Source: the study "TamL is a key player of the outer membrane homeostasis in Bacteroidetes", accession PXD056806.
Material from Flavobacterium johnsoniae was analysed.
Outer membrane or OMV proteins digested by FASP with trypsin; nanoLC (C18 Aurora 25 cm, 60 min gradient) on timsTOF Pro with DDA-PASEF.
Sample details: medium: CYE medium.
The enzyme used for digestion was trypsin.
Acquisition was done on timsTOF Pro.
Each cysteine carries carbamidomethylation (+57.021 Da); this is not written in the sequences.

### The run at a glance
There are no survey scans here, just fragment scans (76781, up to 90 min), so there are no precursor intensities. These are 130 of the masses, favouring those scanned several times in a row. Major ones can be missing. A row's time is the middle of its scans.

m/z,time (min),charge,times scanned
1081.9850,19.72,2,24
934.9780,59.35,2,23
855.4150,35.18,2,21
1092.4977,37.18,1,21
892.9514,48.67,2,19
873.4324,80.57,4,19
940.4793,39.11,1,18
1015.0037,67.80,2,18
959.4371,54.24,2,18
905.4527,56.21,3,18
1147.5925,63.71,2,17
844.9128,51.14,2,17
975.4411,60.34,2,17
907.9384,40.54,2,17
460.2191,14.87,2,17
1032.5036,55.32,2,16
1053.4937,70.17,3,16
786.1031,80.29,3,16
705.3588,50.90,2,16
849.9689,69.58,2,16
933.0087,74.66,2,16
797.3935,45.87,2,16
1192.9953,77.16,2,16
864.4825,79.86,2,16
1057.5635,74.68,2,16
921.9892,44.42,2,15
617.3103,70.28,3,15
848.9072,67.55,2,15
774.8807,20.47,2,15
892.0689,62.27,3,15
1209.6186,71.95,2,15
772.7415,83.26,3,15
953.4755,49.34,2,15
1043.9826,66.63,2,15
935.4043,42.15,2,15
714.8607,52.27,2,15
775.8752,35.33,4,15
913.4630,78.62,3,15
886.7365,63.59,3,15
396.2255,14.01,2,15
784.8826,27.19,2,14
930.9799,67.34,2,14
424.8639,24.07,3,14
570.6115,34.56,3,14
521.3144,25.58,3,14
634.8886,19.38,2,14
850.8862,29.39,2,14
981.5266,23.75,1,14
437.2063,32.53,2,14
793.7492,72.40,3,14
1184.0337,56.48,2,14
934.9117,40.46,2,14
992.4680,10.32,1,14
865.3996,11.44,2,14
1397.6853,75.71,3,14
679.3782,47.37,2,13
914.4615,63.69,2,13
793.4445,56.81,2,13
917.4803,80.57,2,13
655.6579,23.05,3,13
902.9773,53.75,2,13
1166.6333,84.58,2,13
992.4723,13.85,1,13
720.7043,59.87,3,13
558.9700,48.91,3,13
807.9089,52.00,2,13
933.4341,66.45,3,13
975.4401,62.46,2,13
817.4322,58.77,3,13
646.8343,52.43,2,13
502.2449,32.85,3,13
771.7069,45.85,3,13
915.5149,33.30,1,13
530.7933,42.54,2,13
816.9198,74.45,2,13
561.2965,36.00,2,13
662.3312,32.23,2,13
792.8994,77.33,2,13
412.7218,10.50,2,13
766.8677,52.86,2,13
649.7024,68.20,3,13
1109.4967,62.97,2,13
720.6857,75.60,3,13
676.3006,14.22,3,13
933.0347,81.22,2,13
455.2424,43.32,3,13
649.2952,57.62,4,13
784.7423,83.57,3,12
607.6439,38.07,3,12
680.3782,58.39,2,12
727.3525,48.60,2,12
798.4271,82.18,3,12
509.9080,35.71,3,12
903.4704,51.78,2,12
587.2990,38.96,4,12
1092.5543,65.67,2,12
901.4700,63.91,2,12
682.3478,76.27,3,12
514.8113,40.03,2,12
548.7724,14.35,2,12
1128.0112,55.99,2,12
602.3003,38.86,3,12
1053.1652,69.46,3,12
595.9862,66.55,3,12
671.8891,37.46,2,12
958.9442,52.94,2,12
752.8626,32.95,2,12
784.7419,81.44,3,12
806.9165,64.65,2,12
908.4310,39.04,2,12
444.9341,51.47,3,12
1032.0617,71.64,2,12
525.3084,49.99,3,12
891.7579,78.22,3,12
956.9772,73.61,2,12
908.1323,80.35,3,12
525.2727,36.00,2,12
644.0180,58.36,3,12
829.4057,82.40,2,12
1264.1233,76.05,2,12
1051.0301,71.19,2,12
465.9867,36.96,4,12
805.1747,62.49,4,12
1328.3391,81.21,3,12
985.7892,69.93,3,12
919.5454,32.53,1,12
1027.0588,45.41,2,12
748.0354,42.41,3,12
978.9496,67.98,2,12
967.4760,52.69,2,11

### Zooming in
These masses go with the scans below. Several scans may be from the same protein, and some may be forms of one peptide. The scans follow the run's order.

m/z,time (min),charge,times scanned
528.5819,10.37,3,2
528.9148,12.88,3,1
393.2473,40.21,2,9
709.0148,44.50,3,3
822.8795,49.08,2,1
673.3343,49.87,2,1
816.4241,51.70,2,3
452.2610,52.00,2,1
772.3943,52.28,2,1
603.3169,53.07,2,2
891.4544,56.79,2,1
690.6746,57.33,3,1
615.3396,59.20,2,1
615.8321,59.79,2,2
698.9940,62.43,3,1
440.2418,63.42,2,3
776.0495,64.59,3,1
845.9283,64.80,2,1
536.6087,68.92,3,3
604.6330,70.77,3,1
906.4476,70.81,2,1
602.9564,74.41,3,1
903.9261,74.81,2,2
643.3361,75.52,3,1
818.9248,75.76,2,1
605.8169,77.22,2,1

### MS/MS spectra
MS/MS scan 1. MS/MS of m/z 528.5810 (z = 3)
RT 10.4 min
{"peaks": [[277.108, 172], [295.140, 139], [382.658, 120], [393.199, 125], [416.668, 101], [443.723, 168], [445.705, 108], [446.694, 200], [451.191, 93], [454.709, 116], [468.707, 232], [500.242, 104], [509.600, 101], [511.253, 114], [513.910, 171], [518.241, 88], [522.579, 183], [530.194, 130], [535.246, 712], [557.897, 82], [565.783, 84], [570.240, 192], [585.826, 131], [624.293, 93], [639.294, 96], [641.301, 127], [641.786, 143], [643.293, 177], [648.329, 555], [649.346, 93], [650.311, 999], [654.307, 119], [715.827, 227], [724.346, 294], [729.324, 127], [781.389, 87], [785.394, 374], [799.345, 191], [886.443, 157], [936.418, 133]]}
Top hit: HFNGNQTHIGTSDR
ID confidence: very likely
Competing matches: none found
Source protein: Carboxypeptidase-like regulatory domain-containing protein (Fjoh_0129, A5FNP6)
Annotated peaks: y5 535.246, y6 648.329, y7 785.394, y7++ 393.199, y8 886.443, y8++ 443.723, y12++ 650.311, b5 570.240, b7 799.345, b8 936.418, b8++ 468.707, y12-H2O++ 641.301, y12-NH3++ 641.786, b5-NH3++ 277.108, b12-NH3++ 639.294, parent-H2O+++ 522.579

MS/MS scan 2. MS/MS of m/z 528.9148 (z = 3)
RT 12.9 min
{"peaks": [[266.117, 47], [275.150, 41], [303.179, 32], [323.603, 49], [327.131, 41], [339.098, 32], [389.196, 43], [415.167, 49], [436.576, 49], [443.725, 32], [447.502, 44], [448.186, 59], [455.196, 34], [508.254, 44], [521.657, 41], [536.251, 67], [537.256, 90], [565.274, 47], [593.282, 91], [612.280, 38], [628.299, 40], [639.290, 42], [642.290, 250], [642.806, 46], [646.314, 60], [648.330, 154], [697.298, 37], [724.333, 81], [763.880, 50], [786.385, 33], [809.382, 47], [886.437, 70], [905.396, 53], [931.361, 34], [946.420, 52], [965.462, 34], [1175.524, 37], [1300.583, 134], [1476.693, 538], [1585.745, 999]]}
Relative to scan 1, this peptide measures about 1.00 Da heavier. Recurring here: that scan's y6, y8 and y8++.
Top hit: HFN(deam)GNQTHIGTSDR
ID confidence: toss-up
Competing matches: none found
Source protein: Carboxypeptidase-like regulatory domain-containing protein (Fjoh_0129, A5FNP6), if the peptide is right
Annotated peaks: y6 648.330, y8 886.437, y8++ 443.725, y11++ 593.282, y12 1300.583, y13++ 724.333, b12-H2O++ 639.290

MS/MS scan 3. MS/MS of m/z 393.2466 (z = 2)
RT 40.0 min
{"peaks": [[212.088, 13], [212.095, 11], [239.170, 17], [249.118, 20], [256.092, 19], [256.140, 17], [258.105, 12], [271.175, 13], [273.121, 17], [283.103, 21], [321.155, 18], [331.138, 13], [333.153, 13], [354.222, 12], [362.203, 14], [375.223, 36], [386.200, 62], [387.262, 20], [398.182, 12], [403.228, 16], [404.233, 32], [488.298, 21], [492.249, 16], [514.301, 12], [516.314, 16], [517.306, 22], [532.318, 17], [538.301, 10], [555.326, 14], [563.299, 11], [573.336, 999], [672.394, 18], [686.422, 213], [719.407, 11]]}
Top hit: VIGIIDR
ID confidence: near certain
Competing matches: none found
Source protein: Glu/Leu/Phe/Val dehydrogenase, C terminal (Fjoh_0457, A5FMS4)
Annotated peaks: y3 403.228, y4 516.314, y5 573.336, y6 686.422, y2-NH3 273.121, y3-NH3 386.200, y5-H2O 555.326

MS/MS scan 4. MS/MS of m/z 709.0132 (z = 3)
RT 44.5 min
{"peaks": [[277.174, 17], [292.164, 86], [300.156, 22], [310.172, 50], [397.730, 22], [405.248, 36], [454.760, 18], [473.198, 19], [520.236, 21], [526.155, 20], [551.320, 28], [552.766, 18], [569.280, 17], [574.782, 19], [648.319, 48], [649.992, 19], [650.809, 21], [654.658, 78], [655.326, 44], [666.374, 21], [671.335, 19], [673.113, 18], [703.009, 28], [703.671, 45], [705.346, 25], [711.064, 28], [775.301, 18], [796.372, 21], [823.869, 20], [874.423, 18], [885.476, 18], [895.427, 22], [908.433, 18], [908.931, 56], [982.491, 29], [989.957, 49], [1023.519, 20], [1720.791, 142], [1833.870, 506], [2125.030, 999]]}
Top hit: YKLEGSFYDDNKNQIYK
ID confidence: near certain
Competing matches: none found
Source protein: Carboxypeptidase-like regulatory domain-containing protein (Fjoh_0129, A5FNP6)
Annotated peaks: y2 310.172, y4 551.320, y9++ 569.280, y10++ 650.809, y13++ 796.372, y14 1720.791, y15 1833.870, y16+++ 654.658, b2 292.164, b3 405.248, b15++ 908.433, b16++ 989.957, y15-NH3++ 908.931, parent-H2O+++ 703.009, parent 2125.030, internal-LEG 300.156, internal-DDNK 473.198

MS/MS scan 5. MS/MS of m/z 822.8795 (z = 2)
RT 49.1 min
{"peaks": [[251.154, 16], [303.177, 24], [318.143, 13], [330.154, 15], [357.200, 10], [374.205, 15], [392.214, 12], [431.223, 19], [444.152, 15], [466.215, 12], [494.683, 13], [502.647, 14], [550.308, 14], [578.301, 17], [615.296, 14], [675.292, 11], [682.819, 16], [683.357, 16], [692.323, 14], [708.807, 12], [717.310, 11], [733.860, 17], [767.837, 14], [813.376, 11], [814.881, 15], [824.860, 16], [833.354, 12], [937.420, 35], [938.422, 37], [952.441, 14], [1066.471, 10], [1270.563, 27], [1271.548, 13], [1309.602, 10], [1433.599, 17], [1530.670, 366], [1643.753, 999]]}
Top hit: IPYGFENMQSSSQR with an M+1 precursor
ID confidence: very likely
Competing matches: none found
Source protein: Phosphate-selective porin O and P (SAMN05444388_11164, A0A1M7EWZ4)
Annotated peaks: y2 303.177, y6 692.323, y8 937.420, y9 1066.471, y11 1270.563, y12 1433.599, y12++ 717.310, y13 1530.670, b3 374.205, b4 431.223, b5 578.301, b8 952.441, y12-NH3++ 708.807, a5 550.308, parent-H2O++ 813.376, parent 1643.753, internal-PYG 318.143, y8 isotope 938.422

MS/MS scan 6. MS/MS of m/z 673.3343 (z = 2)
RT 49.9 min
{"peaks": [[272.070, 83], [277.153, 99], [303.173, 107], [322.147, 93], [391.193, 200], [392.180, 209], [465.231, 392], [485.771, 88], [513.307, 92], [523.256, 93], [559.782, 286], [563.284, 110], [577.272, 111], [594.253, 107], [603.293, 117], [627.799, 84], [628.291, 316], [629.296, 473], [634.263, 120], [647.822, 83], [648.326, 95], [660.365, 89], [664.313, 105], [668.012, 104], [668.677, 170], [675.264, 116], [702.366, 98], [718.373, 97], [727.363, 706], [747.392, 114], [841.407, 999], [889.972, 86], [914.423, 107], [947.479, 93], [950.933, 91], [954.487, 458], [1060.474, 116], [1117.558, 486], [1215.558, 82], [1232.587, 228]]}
Top hit: IDYINVYSGSSK
ID confidence: near certain
Competing matches: none found
Source protein: Glutamine cyclotransferase (Fjoh_4569, A5FB48)
Annotated peaks: y5 465.231, y6 628.291, y7 727.363, y8 841.407, y9 954.487, y10 1117.558, y11 1232.587, b3 392.180, b6 718.373, y11-NH3 1215.558, internal-YI 277.153

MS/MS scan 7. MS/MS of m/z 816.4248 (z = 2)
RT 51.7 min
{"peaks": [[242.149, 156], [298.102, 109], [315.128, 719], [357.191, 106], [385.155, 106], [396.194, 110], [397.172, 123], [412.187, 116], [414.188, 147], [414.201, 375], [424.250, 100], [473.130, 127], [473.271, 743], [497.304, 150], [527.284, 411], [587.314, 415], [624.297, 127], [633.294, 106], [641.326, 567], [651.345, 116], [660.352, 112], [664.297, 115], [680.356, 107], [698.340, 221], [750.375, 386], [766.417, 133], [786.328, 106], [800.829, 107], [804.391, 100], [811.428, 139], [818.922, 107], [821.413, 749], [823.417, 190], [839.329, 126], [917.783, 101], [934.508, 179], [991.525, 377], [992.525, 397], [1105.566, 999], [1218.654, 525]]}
Top hit: NAEVLNGIAYNPQTK
ID confidence: near certain
Competing matches: none found
Source protein: Glutamine cyclotransferase (Fjoh_4569, A5FB48)
Annotated peaks: y4 473.271, y5 587.314, y6 750.375, y7 821.413, y8 934.508, y9 991.525, y10 1105.566, y11 1218.654, b3 315.128, b4 414.201, b5 527.284, b6 641.326, b7 698.340, b8 811.428, y7-NH3 804.391, b3-NH3 298.102, b4-H2O 396.194, b4-NH3 397.172, b6-NH3 624.297, internal-GIA 242.149, y9 isotope 992.525

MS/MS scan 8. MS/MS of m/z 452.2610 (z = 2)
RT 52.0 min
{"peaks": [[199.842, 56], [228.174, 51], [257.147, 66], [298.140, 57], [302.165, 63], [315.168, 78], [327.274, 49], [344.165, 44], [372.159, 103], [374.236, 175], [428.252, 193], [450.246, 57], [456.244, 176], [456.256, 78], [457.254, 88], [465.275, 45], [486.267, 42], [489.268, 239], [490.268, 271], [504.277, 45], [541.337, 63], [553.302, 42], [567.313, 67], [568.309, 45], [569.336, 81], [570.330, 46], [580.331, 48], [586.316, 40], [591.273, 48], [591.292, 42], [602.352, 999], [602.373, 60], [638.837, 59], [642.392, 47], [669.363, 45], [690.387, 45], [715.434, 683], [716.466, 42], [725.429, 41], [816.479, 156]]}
Top hit: STLLDNLK
ID confidence: near certain
Competing matches: none found
Source protein: Nitroreductase (SAMN05444388_102460, A0A1M5JBM0)
Annotated peaks: y3 374.236, y4 489.268, y5 602.352, y6 715.434, y7 816.479, b3 302.165, internal-LLDN 456.244

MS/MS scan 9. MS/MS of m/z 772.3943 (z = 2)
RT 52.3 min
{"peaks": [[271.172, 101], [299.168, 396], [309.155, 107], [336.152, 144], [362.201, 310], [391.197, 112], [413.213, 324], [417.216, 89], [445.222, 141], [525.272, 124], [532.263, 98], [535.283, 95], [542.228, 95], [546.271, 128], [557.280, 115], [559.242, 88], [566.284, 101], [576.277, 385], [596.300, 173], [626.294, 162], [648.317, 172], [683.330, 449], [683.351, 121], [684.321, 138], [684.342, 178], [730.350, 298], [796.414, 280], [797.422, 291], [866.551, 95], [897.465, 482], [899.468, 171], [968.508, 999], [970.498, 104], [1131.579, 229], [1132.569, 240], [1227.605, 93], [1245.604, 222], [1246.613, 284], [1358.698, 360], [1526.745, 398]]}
Top hit: NAINYATISAYGGTK
ID confidence: near certain
Competing matches: none found
Source protein: Carboxypeptidase-like regulatory domain-containing protein (Fjoh_0129, A5FNP6)
Annotated peaks: y4 362.201, y5 525.272, y6 596.300, y7 683.330, y8 796.414, y9 897.465, y10 968.508, y11 1131.579, y11++ 566.284, y12 1245.604, y13 1358.698, b3 299.168, b4 413.213, b5 576.277, y11-H2O++ 557.280, y12-H2O 1227.605, b5-NH3 559.242, b7-H2O 730.350, a3 271.172, internal-YAT 336.152, internal-INY 391.197, y12 isotope 1246.613

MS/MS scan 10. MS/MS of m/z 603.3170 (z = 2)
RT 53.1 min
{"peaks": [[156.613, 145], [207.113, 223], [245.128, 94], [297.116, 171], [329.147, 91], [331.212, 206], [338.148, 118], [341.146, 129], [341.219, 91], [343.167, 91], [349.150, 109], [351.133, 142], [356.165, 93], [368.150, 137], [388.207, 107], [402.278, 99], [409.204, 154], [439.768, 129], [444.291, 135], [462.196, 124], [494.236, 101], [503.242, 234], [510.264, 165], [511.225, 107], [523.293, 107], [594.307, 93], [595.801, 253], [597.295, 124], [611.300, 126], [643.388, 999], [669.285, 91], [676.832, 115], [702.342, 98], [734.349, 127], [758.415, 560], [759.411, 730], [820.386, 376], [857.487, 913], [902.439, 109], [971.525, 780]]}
Top hit: SFNVDAQIVGR
ID confidence: near certain
Competing matches: none found
Source protein: Phosphoribosylformylglycinamidine cyclo-ligase (SAMN05444388_105101, A0A1M5NRL6)
Annotated peaks: y3 331.212, y4 444.291, y6 643.388, y7 758.415, y8 857.487, y9 971.525, b3 349.150, a2 207.113, parent-H2O++ 594.307, internal-NVD 329.147, internal-QIV 341.219

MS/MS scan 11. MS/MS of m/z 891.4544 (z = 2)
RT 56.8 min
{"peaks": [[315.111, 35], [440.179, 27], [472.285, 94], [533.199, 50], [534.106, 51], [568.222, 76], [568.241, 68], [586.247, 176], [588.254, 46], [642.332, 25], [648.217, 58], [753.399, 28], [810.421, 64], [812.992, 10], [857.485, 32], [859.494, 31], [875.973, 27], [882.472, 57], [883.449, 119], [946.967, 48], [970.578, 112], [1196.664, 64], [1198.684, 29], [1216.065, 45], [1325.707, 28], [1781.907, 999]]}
Top hit: LNDNEYAEIIAIFEK
ID confidence: toss-up
Competing matches: none found
Source protein: Helix-turn-helix domain-containing protein (SAMN05444388_11913, A0A1M5VQ71), if the peptide is right
Annotated peaks: y10 1196.664, y11 1325.707, b5 586.247, b4-NH3 440.179, b5-H2O 568.241

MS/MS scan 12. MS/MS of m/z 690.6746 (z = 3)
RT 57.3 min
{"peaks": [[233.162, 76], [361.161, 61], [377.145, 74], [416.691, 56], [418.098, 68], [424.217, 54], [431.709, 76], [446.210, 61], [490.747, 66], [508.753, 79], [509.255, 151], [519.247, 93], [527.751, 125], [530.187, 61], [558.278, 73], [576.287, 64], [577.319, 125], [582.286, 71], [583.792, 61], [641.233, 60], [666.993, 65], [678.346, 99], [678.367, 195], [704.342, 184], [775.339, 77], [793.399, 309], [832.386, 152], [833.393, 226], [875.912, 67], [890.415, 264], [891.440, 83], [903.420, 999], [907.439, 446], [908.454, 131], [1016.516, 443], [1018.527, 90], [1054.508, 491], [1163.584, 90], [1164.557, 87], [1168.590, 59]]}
Top hit: KVQMTDEAIFNDTSETIK
ID confidence: very likely
Competing matches: none found
Source protein: Glu/Leu/Phe/Val dehydrogenase, C terminal (Fjoh_0457, A5FMS4)
Annotated peaks: y5 577.319, y6 678.367, y7 793.399, y8 907.439, y9 1054.508, y9++ 527.751, b7 832.386, b7++ 416.691, b8 903.420, b9 1016.516, b9++ 508.753, b10 1163.584, b10++ 582.286, y8-NH3 890.415, y9-NH3++ 519.247, internal-FND 377.145

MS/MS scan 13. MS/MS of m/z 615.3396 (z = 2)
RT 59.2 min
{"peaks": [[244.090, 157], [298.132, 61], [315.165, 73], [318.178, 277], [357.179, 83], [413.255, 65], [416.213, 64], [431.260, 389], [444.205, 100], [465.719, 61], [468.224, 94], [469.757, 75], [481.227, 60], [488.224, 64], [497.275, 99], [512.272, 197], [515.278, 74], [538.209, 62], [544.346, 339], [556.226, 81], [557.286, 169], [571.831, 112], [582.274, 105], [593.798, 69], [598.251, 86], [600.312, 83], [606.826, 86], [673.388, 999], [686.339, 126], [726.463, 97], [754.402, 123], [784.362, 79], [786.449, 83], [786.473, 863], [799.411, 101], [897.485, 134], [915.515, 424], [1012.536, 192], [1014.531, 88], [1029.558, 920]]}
Top hit: SINELELINGK
ID confidence: near certain
Competing matches: none found
Source protein: Glutamine cyclotransferase (Fjoh_4569, A5FB48)
Annotated peaks: y3 318.178, y4 431.260, y5 544.346, y6 673.388, y7 786.473, y8 915.515, y9 1029.558, y9++ 515.278, y10++ 571.831, b3 315.165, b4 444.205, b5 557.286, b6 686.339, b7 799.411, y9-NH3 1012.536, a4 416.213, parent-NH3++ 606.826, internal-INE 357.179

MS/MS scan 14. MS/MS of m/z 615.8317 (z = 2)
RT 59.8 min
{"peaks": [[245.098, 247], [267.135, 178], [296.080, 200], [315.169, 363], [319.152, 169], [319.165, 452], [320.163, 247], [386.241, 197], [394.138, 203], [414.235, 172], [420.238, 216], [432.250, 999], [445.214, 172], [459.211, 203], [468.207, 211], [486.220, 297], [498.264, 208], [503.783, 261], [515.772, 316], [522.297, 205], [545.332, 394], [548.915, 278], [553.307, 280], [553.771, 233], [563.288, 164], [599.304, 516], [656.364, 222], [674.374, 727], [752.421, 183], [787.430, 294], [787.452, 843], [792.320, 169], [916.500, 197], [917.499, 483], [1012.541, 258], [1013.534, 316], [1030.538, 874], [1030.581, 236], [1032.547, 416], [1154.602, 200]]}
Against scan 13, this peptide measures about 0.98 Da heavier. Recurring here: that scan's b3. Moved by the same mass: scan 13's y3 to 319.165, y4 to 432.250, y5 to 545.332, y6 to 674.374, y7 to 787.452.
Top hit: SINELELIN(deam)GK
ID confidence: very likely
Competing matches: none found
Source protein: Glutamine cyclotransferase (Fjoh_4569, A5FB48)
Annotated peaks: y3 319.165, y4 432.250, y5 545.332, y6 674.374, y7 787.452, y8 916.500, y9 1030.538, y9++ 515.772, b3 315.169, y4-H2O 414.235, y6-H2O 656.364, y9-H2O 1012.541, y9-NH3 1013.534, internal-NELE 486.220

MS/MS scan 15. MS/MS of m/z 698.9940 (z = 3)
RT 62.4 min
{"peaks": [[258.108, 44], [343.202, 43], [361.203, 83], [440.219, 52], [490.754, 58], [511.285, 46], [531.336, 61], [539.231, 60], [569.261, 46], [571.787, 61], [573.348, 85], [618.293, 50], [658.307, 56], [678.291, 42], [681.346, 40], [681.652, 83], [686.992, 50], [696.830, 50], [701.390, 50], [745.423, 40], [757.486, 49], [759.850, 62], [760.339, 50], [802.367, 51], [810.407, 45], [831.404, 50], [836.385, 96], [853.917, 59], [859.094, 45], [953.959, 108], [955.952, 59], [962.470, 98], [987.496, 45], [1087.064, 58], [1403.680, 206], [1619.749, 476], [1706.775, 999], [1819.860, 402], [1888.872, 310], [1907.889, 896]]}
Top hit: STSISTDFNYGFSDERLR
ID confidence: very likely
Competing matches: none found
Source protein: Carboxypeptidase-like regulatory domain-containing protein (Fjoh_0129, A5FNP6)
Annotated peaks: y4 573.348, y9++ 571.787, y11 1403.680, y12++ 759.850, y13 1619.749, y14 1706.775, y15 1819.860, y16++ 953.959, y8-NH3 962.470, y16-H2O 1888.872, b3-H2O 258.108

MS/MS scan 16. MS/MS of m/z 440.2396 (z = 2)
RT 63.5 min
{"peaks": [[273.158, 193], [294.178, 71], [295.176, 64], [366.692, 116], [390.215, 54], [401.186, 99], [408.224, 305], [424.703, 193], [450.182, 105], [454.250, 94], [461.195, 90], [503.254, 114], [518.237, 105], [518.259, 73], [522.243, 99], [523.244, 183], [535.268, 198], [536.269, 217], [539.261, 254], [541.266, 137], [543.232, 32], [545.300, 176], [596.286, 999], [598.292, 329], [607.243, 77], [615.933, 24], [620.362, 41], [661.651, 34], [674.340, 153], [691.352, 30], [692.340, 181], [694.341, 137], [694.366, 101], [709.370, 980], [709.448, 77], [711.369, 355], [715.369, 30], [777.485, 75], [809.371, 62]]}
Top hit: GILGMNFK
ID confidence: near certain
Competing matches: none found
Source protein: Carboxypeptidase-like regulatory domain-containing protein (Fjoh_0129, A5FNP6)
Annotated peaks: y2 294.178, y3 408.224, y4 539.261, y5 596.286, y6 709.370, y3-H2O 390.215, y4-NH3 522.243, y6-NH3 692.340, b5-H2O 454.250, internal-GMNF 450.182

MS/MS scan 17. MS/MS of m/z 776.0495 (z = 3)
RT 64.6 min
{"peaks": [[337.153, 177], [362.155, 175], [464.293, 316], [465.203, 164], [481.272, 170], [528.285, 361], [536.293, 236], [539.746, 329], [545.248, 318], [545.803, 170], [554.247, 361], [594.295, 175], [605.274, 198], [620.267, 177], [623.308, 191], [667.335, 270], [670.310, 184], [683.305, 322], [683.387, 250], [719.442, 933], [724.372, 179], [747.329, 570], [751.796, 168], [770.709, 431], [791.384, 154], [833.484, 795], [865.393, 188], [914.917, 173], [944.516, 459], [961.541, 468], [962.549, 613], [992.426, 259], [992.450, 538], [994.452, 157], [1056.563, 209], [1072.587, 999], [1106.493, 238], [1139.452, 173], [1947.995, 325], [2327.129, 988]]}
Top hit: VDYVHSYQGGMQQNGVVFGLK
ID confidence: very likely
Competing matches: none found
Source protein: Carboxypeptidase-like regulatory domain-containing protein (Fjoh_0129, A5FNP6)
Annotated peaks: y4 464.293, y7 719.442, y8 833.484, y9 961.541, y9++ 481.272, b8 992.450, b10 1106.493, b12++ 683.305, b13++ 747.329, y9-NH3 944.516, y10-NH3 1072.587

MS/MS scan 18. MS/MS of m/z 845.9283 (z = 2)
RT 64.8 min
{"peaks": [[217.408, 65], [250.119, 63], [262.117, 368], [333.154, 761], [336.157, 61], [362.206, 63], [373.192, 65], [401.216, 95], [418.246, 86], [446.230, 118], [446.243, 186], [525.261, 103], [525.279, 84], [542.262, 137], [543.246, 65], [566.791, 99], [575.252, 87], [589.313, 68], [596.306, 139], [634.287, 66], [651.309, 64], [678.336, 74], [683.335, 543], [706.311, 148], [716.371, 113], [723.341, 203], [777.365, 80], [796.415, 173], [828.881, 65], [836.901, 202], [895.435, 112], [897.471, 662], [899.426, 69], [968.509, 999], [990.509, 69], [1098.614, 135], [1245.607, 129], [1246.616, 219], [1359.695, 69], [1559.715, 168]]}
Relative to scan 9, the neutral mass is about 147.07 Da heavier. Shared peaks include that scan's y4, y5, y6, y7, y8, y9, y10 and y12. Shifted by that mass: that scan's b3 to 446.243 (b4 here), b5 to 723.341 (b6 here).
Top hit: FNAINYATISAYGGTK
ID confidence: near certain
Competing matches: none found
Source protein: Carboxypeptidase-like regulatory domain-containing protein (Fjoh_0129, A5FNP6)
Annotated peaks: y4 362.206, y5 525.261, y6 596.306, y7 683.335, y8 796.415, y9 897.471, y10 968.509, y12 1245.607, b2 262.117, b3 333.154, b4 446.243, b6 723.341, b8 895.435, b5-H2O 542.262, b5-NH3 543.246, b6-NH3 706.311, b7-NH3 777.365, b9-H2O 990.509, a4 418.246, internal-YAT 336.157

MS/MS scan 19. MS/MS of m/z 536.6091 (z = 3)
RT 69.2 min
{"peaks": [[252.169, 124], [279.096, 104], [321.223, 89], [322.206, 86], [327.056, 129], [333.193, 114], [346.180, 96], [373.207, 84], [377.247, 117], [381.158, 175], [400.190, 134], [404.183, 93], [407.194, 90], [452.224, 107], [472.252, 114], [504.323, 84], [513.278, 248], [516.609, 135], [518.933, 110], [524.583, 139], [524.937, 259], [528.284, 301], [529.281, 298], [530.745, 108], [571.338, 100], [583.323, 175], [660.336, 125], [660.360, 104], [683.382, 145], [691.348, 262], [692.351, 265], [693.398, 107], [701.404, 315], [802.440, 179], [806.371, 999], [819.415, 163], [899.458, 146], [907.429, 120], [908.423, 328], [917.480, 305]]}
Top hit: KPLFNTTDYSFFK
ID confidence: very likely
Competing matches: none found
Source protein: Carboxypeptidase-like regulatory domain-containing protein (Fjoh_0129, A5FNP6)
Annotated peaks: y4 528.284, y5 691.348, y5++ 346.180, y6 806.371, y7 907.429, b6 701.404, b7 802.440, b8 917.480, b5-NH3 583.323, b6-H2O 683.382, b8-H2O 899.458

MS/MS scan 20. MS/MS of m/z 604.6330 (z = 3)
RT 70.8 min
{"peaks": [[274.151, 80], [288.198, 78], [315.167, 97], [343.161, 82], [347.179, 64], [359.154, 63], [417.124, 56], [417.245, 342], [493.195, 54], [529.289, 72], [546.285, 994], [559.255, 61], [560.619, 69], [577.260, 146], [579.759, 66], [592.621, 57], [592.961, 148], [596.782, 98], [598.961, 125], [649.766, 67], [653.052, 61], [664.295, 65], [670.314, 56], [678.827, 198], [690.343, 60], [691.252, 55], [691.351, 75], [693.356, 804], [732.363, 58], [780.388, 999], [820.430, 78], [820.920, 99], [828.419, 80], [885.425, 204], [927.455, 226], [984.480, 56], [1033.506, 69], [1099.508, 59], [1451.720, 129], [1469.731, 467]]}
Top hit: DGGLIKEDGFSFEEIR
ID confidence: near certain
Competing matches: none found
Source protein: Glu/Leu/Phe/Val dehydrogenase, C terminal (Fjoh_0457, A5FMS4)
Annotated peaks: y2 288.198, y3 417.245, y4 546.285, y5 693.356, y5++ 347.179, y6 780.388, y7 927.455, y8 984.480, y9 1099.508, y11++ 678.827, y12 1469.731, y14++ 820.430, b4 343.161, b8 828.419, b9 885.425, y11-NH3++ 670.314, y12-H2O 1451.720, a4 315.167, parent-NH3+++ 598.961, internal-SFEE 493.195

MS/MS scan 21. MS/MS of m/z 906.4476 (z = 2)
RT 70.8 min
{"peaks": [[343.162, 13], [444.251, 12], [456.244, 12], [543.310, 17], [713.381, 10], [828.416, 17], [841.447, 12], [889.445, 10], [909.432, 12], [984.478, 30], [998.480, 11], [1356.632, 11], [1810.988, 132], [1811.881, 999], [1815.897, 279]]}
The same neutral mass as scan 20, in a different charge state and at about the same time. The peaks in common include scan 20's b4, b8 and y8.
Top hit: DGGLIKEDGFSFEEIR
ID confidence: very likely
Competing matches: none found
Source protein: Glu/Leu/Phe/Val dehydrogenase, C terminal (Fjoh_0457, A5FMS4)
Annotated peaks: y8 984.478, y11 1356.632, b4 343.162, b5 456.244, b7 713.381, b8 828.416, y7-H2O 909.432, parent 1811.881

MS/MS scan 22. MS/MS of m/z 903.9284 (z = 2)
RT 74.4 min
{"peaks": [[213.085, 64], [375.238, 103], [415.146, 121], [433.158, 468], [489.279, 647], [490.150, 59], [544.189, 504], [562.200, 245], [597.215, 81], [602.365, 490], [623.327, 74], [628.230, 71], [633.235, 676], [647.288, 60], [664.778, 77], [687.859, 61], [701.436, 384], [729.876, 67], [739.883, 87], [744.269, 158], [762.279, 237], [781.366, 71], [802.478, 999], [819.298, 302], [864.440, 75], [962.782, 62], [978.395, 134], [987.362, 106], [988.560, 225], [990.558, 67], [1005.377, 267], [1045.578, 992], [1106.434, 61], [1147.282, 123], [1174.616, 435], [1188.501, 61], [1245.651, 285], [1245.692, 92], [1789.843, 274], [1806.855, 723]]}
Top hit: DSETEAEGWTVINSLR
ID confidence: near certain
Competing matches: none found
Source protein: Glu/Leu/Phe/Val dehydrogenase, C terminal (Fjoh_0457, A5FMS4)
Annotated peaks: y3 375.238, y4 489.279, y5 602.365, y6 701.436, y7 802.478, y8 988.560, y9 1045.578, y10 1174.616, y11 1245.651, y11++ 623.327, y12++ 687.859, b4 433.158, b5 562.200, b6 633.235, b7 762.279, b8 819.298, b9 1005.377, b10 1106.434, y13-NH3++ 729.876, b4-H2O 415.146, b5-H2O 544.189, b7-H2O 744.269, b9-H2O 987.362, parent 1806.855

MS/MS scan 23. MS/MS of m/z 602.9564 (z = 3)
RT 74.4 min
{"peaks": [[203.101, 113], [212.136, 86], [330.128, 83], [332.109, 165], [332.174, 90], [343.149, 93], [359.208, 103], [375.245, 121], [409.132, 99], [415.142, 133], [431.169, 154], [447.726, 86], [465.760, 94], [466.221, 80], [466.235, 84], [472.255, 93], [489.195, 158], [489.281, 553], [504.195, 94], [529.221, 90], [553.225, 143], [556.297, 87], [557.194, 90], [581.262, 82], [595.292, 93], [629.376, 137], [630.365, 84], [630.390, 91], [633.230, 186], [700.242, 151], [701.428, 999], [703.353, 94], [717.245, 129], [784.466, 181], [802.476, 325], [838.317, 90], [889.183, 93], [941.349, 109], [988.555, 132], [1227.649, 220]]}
Same neutral mass as scan 22, in a different charge state and at about the same time. The peaks in common include scan 22's b6, y4, y6, y7 and y8.
Top hit: DSETEAEGWTVINSLR
ID confidence: very likely
Competing matches: none found
Source protein: Glu/Leu/Phe/Val dehydrogenase, C terminal (Fjoh_0457, A5FMS4)
Annotated peaks: y4 489.281, y6 701.428, y7 802.476, y8 988.555, b3 332.109, b6 633.230, y4-NH3 472.255, y7-H2O 784.466, y11-H2O 1227.649, b4-H2O 415.142, internal-EAE 330.128

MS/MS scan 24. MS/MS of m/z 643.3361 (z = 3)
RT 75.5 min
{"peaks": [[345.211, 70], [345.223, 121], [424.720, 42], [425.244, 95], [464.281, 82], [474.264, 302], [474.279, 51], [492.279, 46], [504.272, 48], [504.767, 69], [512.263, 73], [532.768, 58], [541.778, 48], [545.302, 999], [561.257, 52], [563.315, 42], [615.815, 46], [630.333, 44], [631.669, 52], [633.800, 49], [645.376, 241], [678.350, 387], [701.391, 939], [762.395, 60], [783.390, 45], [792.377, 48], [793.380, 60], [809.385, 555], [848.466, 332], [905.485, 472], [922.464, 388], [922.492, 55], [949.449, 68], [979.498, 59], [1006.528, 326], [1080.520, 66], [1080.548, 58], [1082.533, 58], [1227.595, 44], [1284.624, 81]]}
Top hit: KYTVADMITGFGVAEAVR
ID confidence: near certain
Competing matches: none found
Source protein: Glu/Leu/Phe/Val dehydrogenase, C terminal (Fjoh_0457, A5FMS4)
Annotated peaks: y3 345.223, y4 474.264, y5 545.302, y7 701.391, y8 848.466, y9 905.485, y10 1006.528, b4 492.279, b5 563.315, b6 678.350, b7 809.385, b8 922.464, b9++ 512.263, b10 1080.548, b11 1227.595, b12 1284.624, b15++ 792.377, b15-H2O++ 783.390, a4 464.281

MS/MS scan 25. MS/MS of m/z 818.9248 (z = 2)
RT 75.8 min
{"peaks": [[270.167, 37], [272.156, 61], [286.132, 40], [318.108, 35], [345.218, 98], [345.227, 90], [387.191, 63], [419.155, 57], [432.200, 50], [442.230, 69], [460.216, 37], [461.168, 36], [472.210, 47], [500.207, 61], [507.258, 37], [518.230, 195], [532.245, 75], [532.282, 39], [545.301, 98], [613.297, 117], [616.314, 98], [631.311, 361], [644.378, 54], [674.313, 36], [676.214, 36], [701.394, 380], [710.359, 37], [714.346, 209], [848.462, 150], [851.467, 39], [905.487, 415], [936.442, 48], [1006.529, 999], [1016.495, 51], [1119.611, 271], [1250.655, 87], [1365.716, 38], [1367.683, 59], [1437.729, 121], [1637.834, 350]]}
Compared with scan 24, this peptide measures about 291.15 Da lighter. Shared peaks include that scan's y3, y5, y7, y8, y9 and y10. Shifted by that mass: scan 24's b5 to 272.156 (b3 here), b6 to 387.191 (b4 here), b7 to 518.230 (b5 here), b8 to 631.311 (b6 here), b11 to 936.442 (b9 here).
Top hit: TVADMITGFGVAEAVR
ID confidence: near certain
Competing matches: none found
Source protein: Glu/Leu/Phe/Val dehydrogenase, C terminal (Fjoh_0457, A5FMS4)
Annotated peaks: y3 345.227, y5 545.301, y6 644.378, y7 701.394, y8 848.462, y9 905.487, y10 1006.529, y11 1119.611, y12 1250.655, b3 272.156, b4 387.191, b5 518.230, b6 631.311, b9 936.442, y14-NH3++ 710.359, b6-H2O 613.297, b7-H2O 714.346

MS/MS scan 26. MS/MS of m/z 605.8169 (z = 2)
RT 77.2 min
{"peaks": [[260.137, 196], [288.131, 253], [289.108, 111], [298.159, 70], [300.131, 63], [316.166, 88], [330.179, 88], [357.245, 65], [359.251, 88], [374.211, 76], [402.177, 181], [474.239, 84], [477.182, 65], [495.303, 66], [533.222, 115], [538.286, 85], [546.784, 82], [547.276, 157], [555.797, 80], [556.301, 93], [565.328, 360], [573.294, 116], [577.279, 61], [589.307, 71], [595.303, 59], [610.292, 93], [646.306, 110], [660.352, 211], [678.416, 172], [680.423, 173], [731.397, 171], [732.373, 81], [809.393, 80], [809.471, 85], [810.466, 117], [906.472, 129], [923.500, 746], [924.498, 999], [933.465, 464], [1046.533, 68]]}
Top hit: TWNMLAFSLK
ID confidence: very likely
Competing matches: none found
Source protein: Phosphatidylcholine 1-acylhydrolase (SAMN05444388_10277, A0A1M5IGF8)
Annotated peaks: y5 565.328, y6 678.416, y7 809.471, y8 923.500, b2 288.131, b3 402.177, b4 533.222, b5 646.306, y8-NH3 906.472, y9-NH3++ 546.784, b9-H2O 1046.533, a2 260.137, internal-MLA 316.166

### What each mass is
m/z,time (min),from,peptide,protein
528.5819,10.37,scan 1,HFNGNQTHIGTSDR,Carboxypeptidase-like regulatory domain-containing protein (A5FNP6)
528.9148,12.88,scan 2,HFN(deam)GNQTHIGTSDR (uncertain),"Carboxypeptidase-like regulatory domain-containing protein (A5FNP6), if the peptide is right"
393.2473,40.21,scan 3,VIGIIDR,"Glu/Leu/Phe/Val dehydrogenase, C terminal (A5FMS4)"
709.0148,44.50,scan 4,YKLEGSFYDDNKNQIYK,Carboxypeptidase-like regulatory domain-containing protein (A5FNP6)
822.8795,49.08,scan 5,IPYGFENMQSSSQR with an M+1 precursor,Phosphate-selective porin O and P (A0A1M7EWZ4)
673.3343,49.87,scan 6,IDYINVYSGSSK,Glutamine cyclotransferase (A5FB48)
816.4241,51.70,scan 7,NAEVLNGIAYNPQTK,Glutamine cyclotransferase (A5FB48)
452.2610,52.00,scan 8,STLLDNLK,Nitroreductase (A0A1M5JBM0)
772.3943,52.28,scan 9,NAINYATISAYGGTK,Carboxypeptidase-like regulatory domain-containing protein (A5FNP6)
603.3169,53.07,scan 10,SFNVDAQIVGR,Phosphoribosylformylglycinamidine cyclo-ligase (A0A1M5NRL6)
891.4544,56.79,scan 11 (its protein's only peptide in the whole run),LNDNEYAEIIAIFEK (uncertain),"Helix-turn-helix domain-containing protein (A0A1M5VQ71), if the peptide is right (rests on one peptide)"
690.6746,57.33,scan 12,KVQMTDEAIFNDTSETIK,"Glu/Leu/Phe/Val dehydrogenase, C terminal (A5FMS4)"
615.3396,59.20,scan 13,SINELELINGK,Glutamine cyclotransferase (A5FB48)
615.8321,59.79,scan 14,SINELELIN(deam)GK,Glutamine cyclotransferase (A5FB48)
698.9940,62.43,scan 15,STSISTDFNYGFSDERLR,Carboxypeptidase-like regulatory domain-containing protein (A5FNP6)
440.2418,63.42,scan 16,GILGMNFK,Carboxypeptidase-like regulatory domain-containing protein (A5FNP6)
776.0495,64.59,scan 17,VDYVHSYQGGMQQNGVVFGLK,Carboxypeptidase-like regulatory domain-containing protein (A5FNP6)
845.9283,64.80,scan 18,FNAINYATISAYGGTK,Carboxypeptidase-like regulatory domain-containing protein (A5FNP6)
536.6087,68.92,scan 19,KPLFNTTDYSFFK,Carboxypeptidase-like regulatory domain-containing protein (A5FNP6)
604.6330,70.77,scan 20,DGGLIKEDGFSFEEIR,"Glu/Leu/Phe/Val dehydrogenase, C terminal (A5FMS4)"
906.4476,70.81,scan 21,DGGLIKEDGFSFEEIR,"Glu/Leu/Phe/Val dehydrogenase, C terminal (A5FMS4)"
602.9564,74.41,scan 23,DSETEAEGWTVINSLR,"Glu/Leu/Phe/Val dehydrogenase, C terminal (A5FMS4)"
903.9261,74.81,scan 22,DSETEAEGWTVINSLR,"Glu/Leu/Phe/Val dehydrogenase, C terminal (A5FMS4)"
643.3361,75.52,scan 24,KYTVADMITGFGVAEAVR,"Glu/Leu/Phe/Val dehydrogenase, C terminal (A5FMS4)"
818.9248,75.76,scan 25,TVADMITGFGVAEAVR,"Glu/Leu/Phe/Val dehydrogenase, C terminal (A5FMS4)"
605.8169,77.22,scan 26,TWNMLAFSLK,Phosphatidylcholine 1-acylhydrolase (A0A1M5IGF8)

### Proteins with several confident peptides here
- Scans 1, 4, 9, 15, 16, 17, 18 and 19: 8 peptides of Carboxypeptidase-like regulatory domain-containing protein (Fjoh_0129, A5FNP6). These scans cover residues 245-261, 480-497, 506-521, 580-592, 685-692, 709-722 and 803-823 of its 829 residues. Scan 2 may belong here too.
- Scans 3, 12, 20, 21, 22, 23, 24 and 25: 6 peptides of Glu/Leu/Phe/Val dehydrogenase, C terminal (Fjoh_0457, A5FMS4). These scans cover residues 21-36, 177-194, 232-254 and 362-379 of its 408 residues.
- Scans 6, 7, 13 and 14: 3 peptides of Glutamine cyclotransferase (Fjoh_4569, A5FB48). These scans cover residues 254-265, 268-278 and 316-330 of its 349 residues.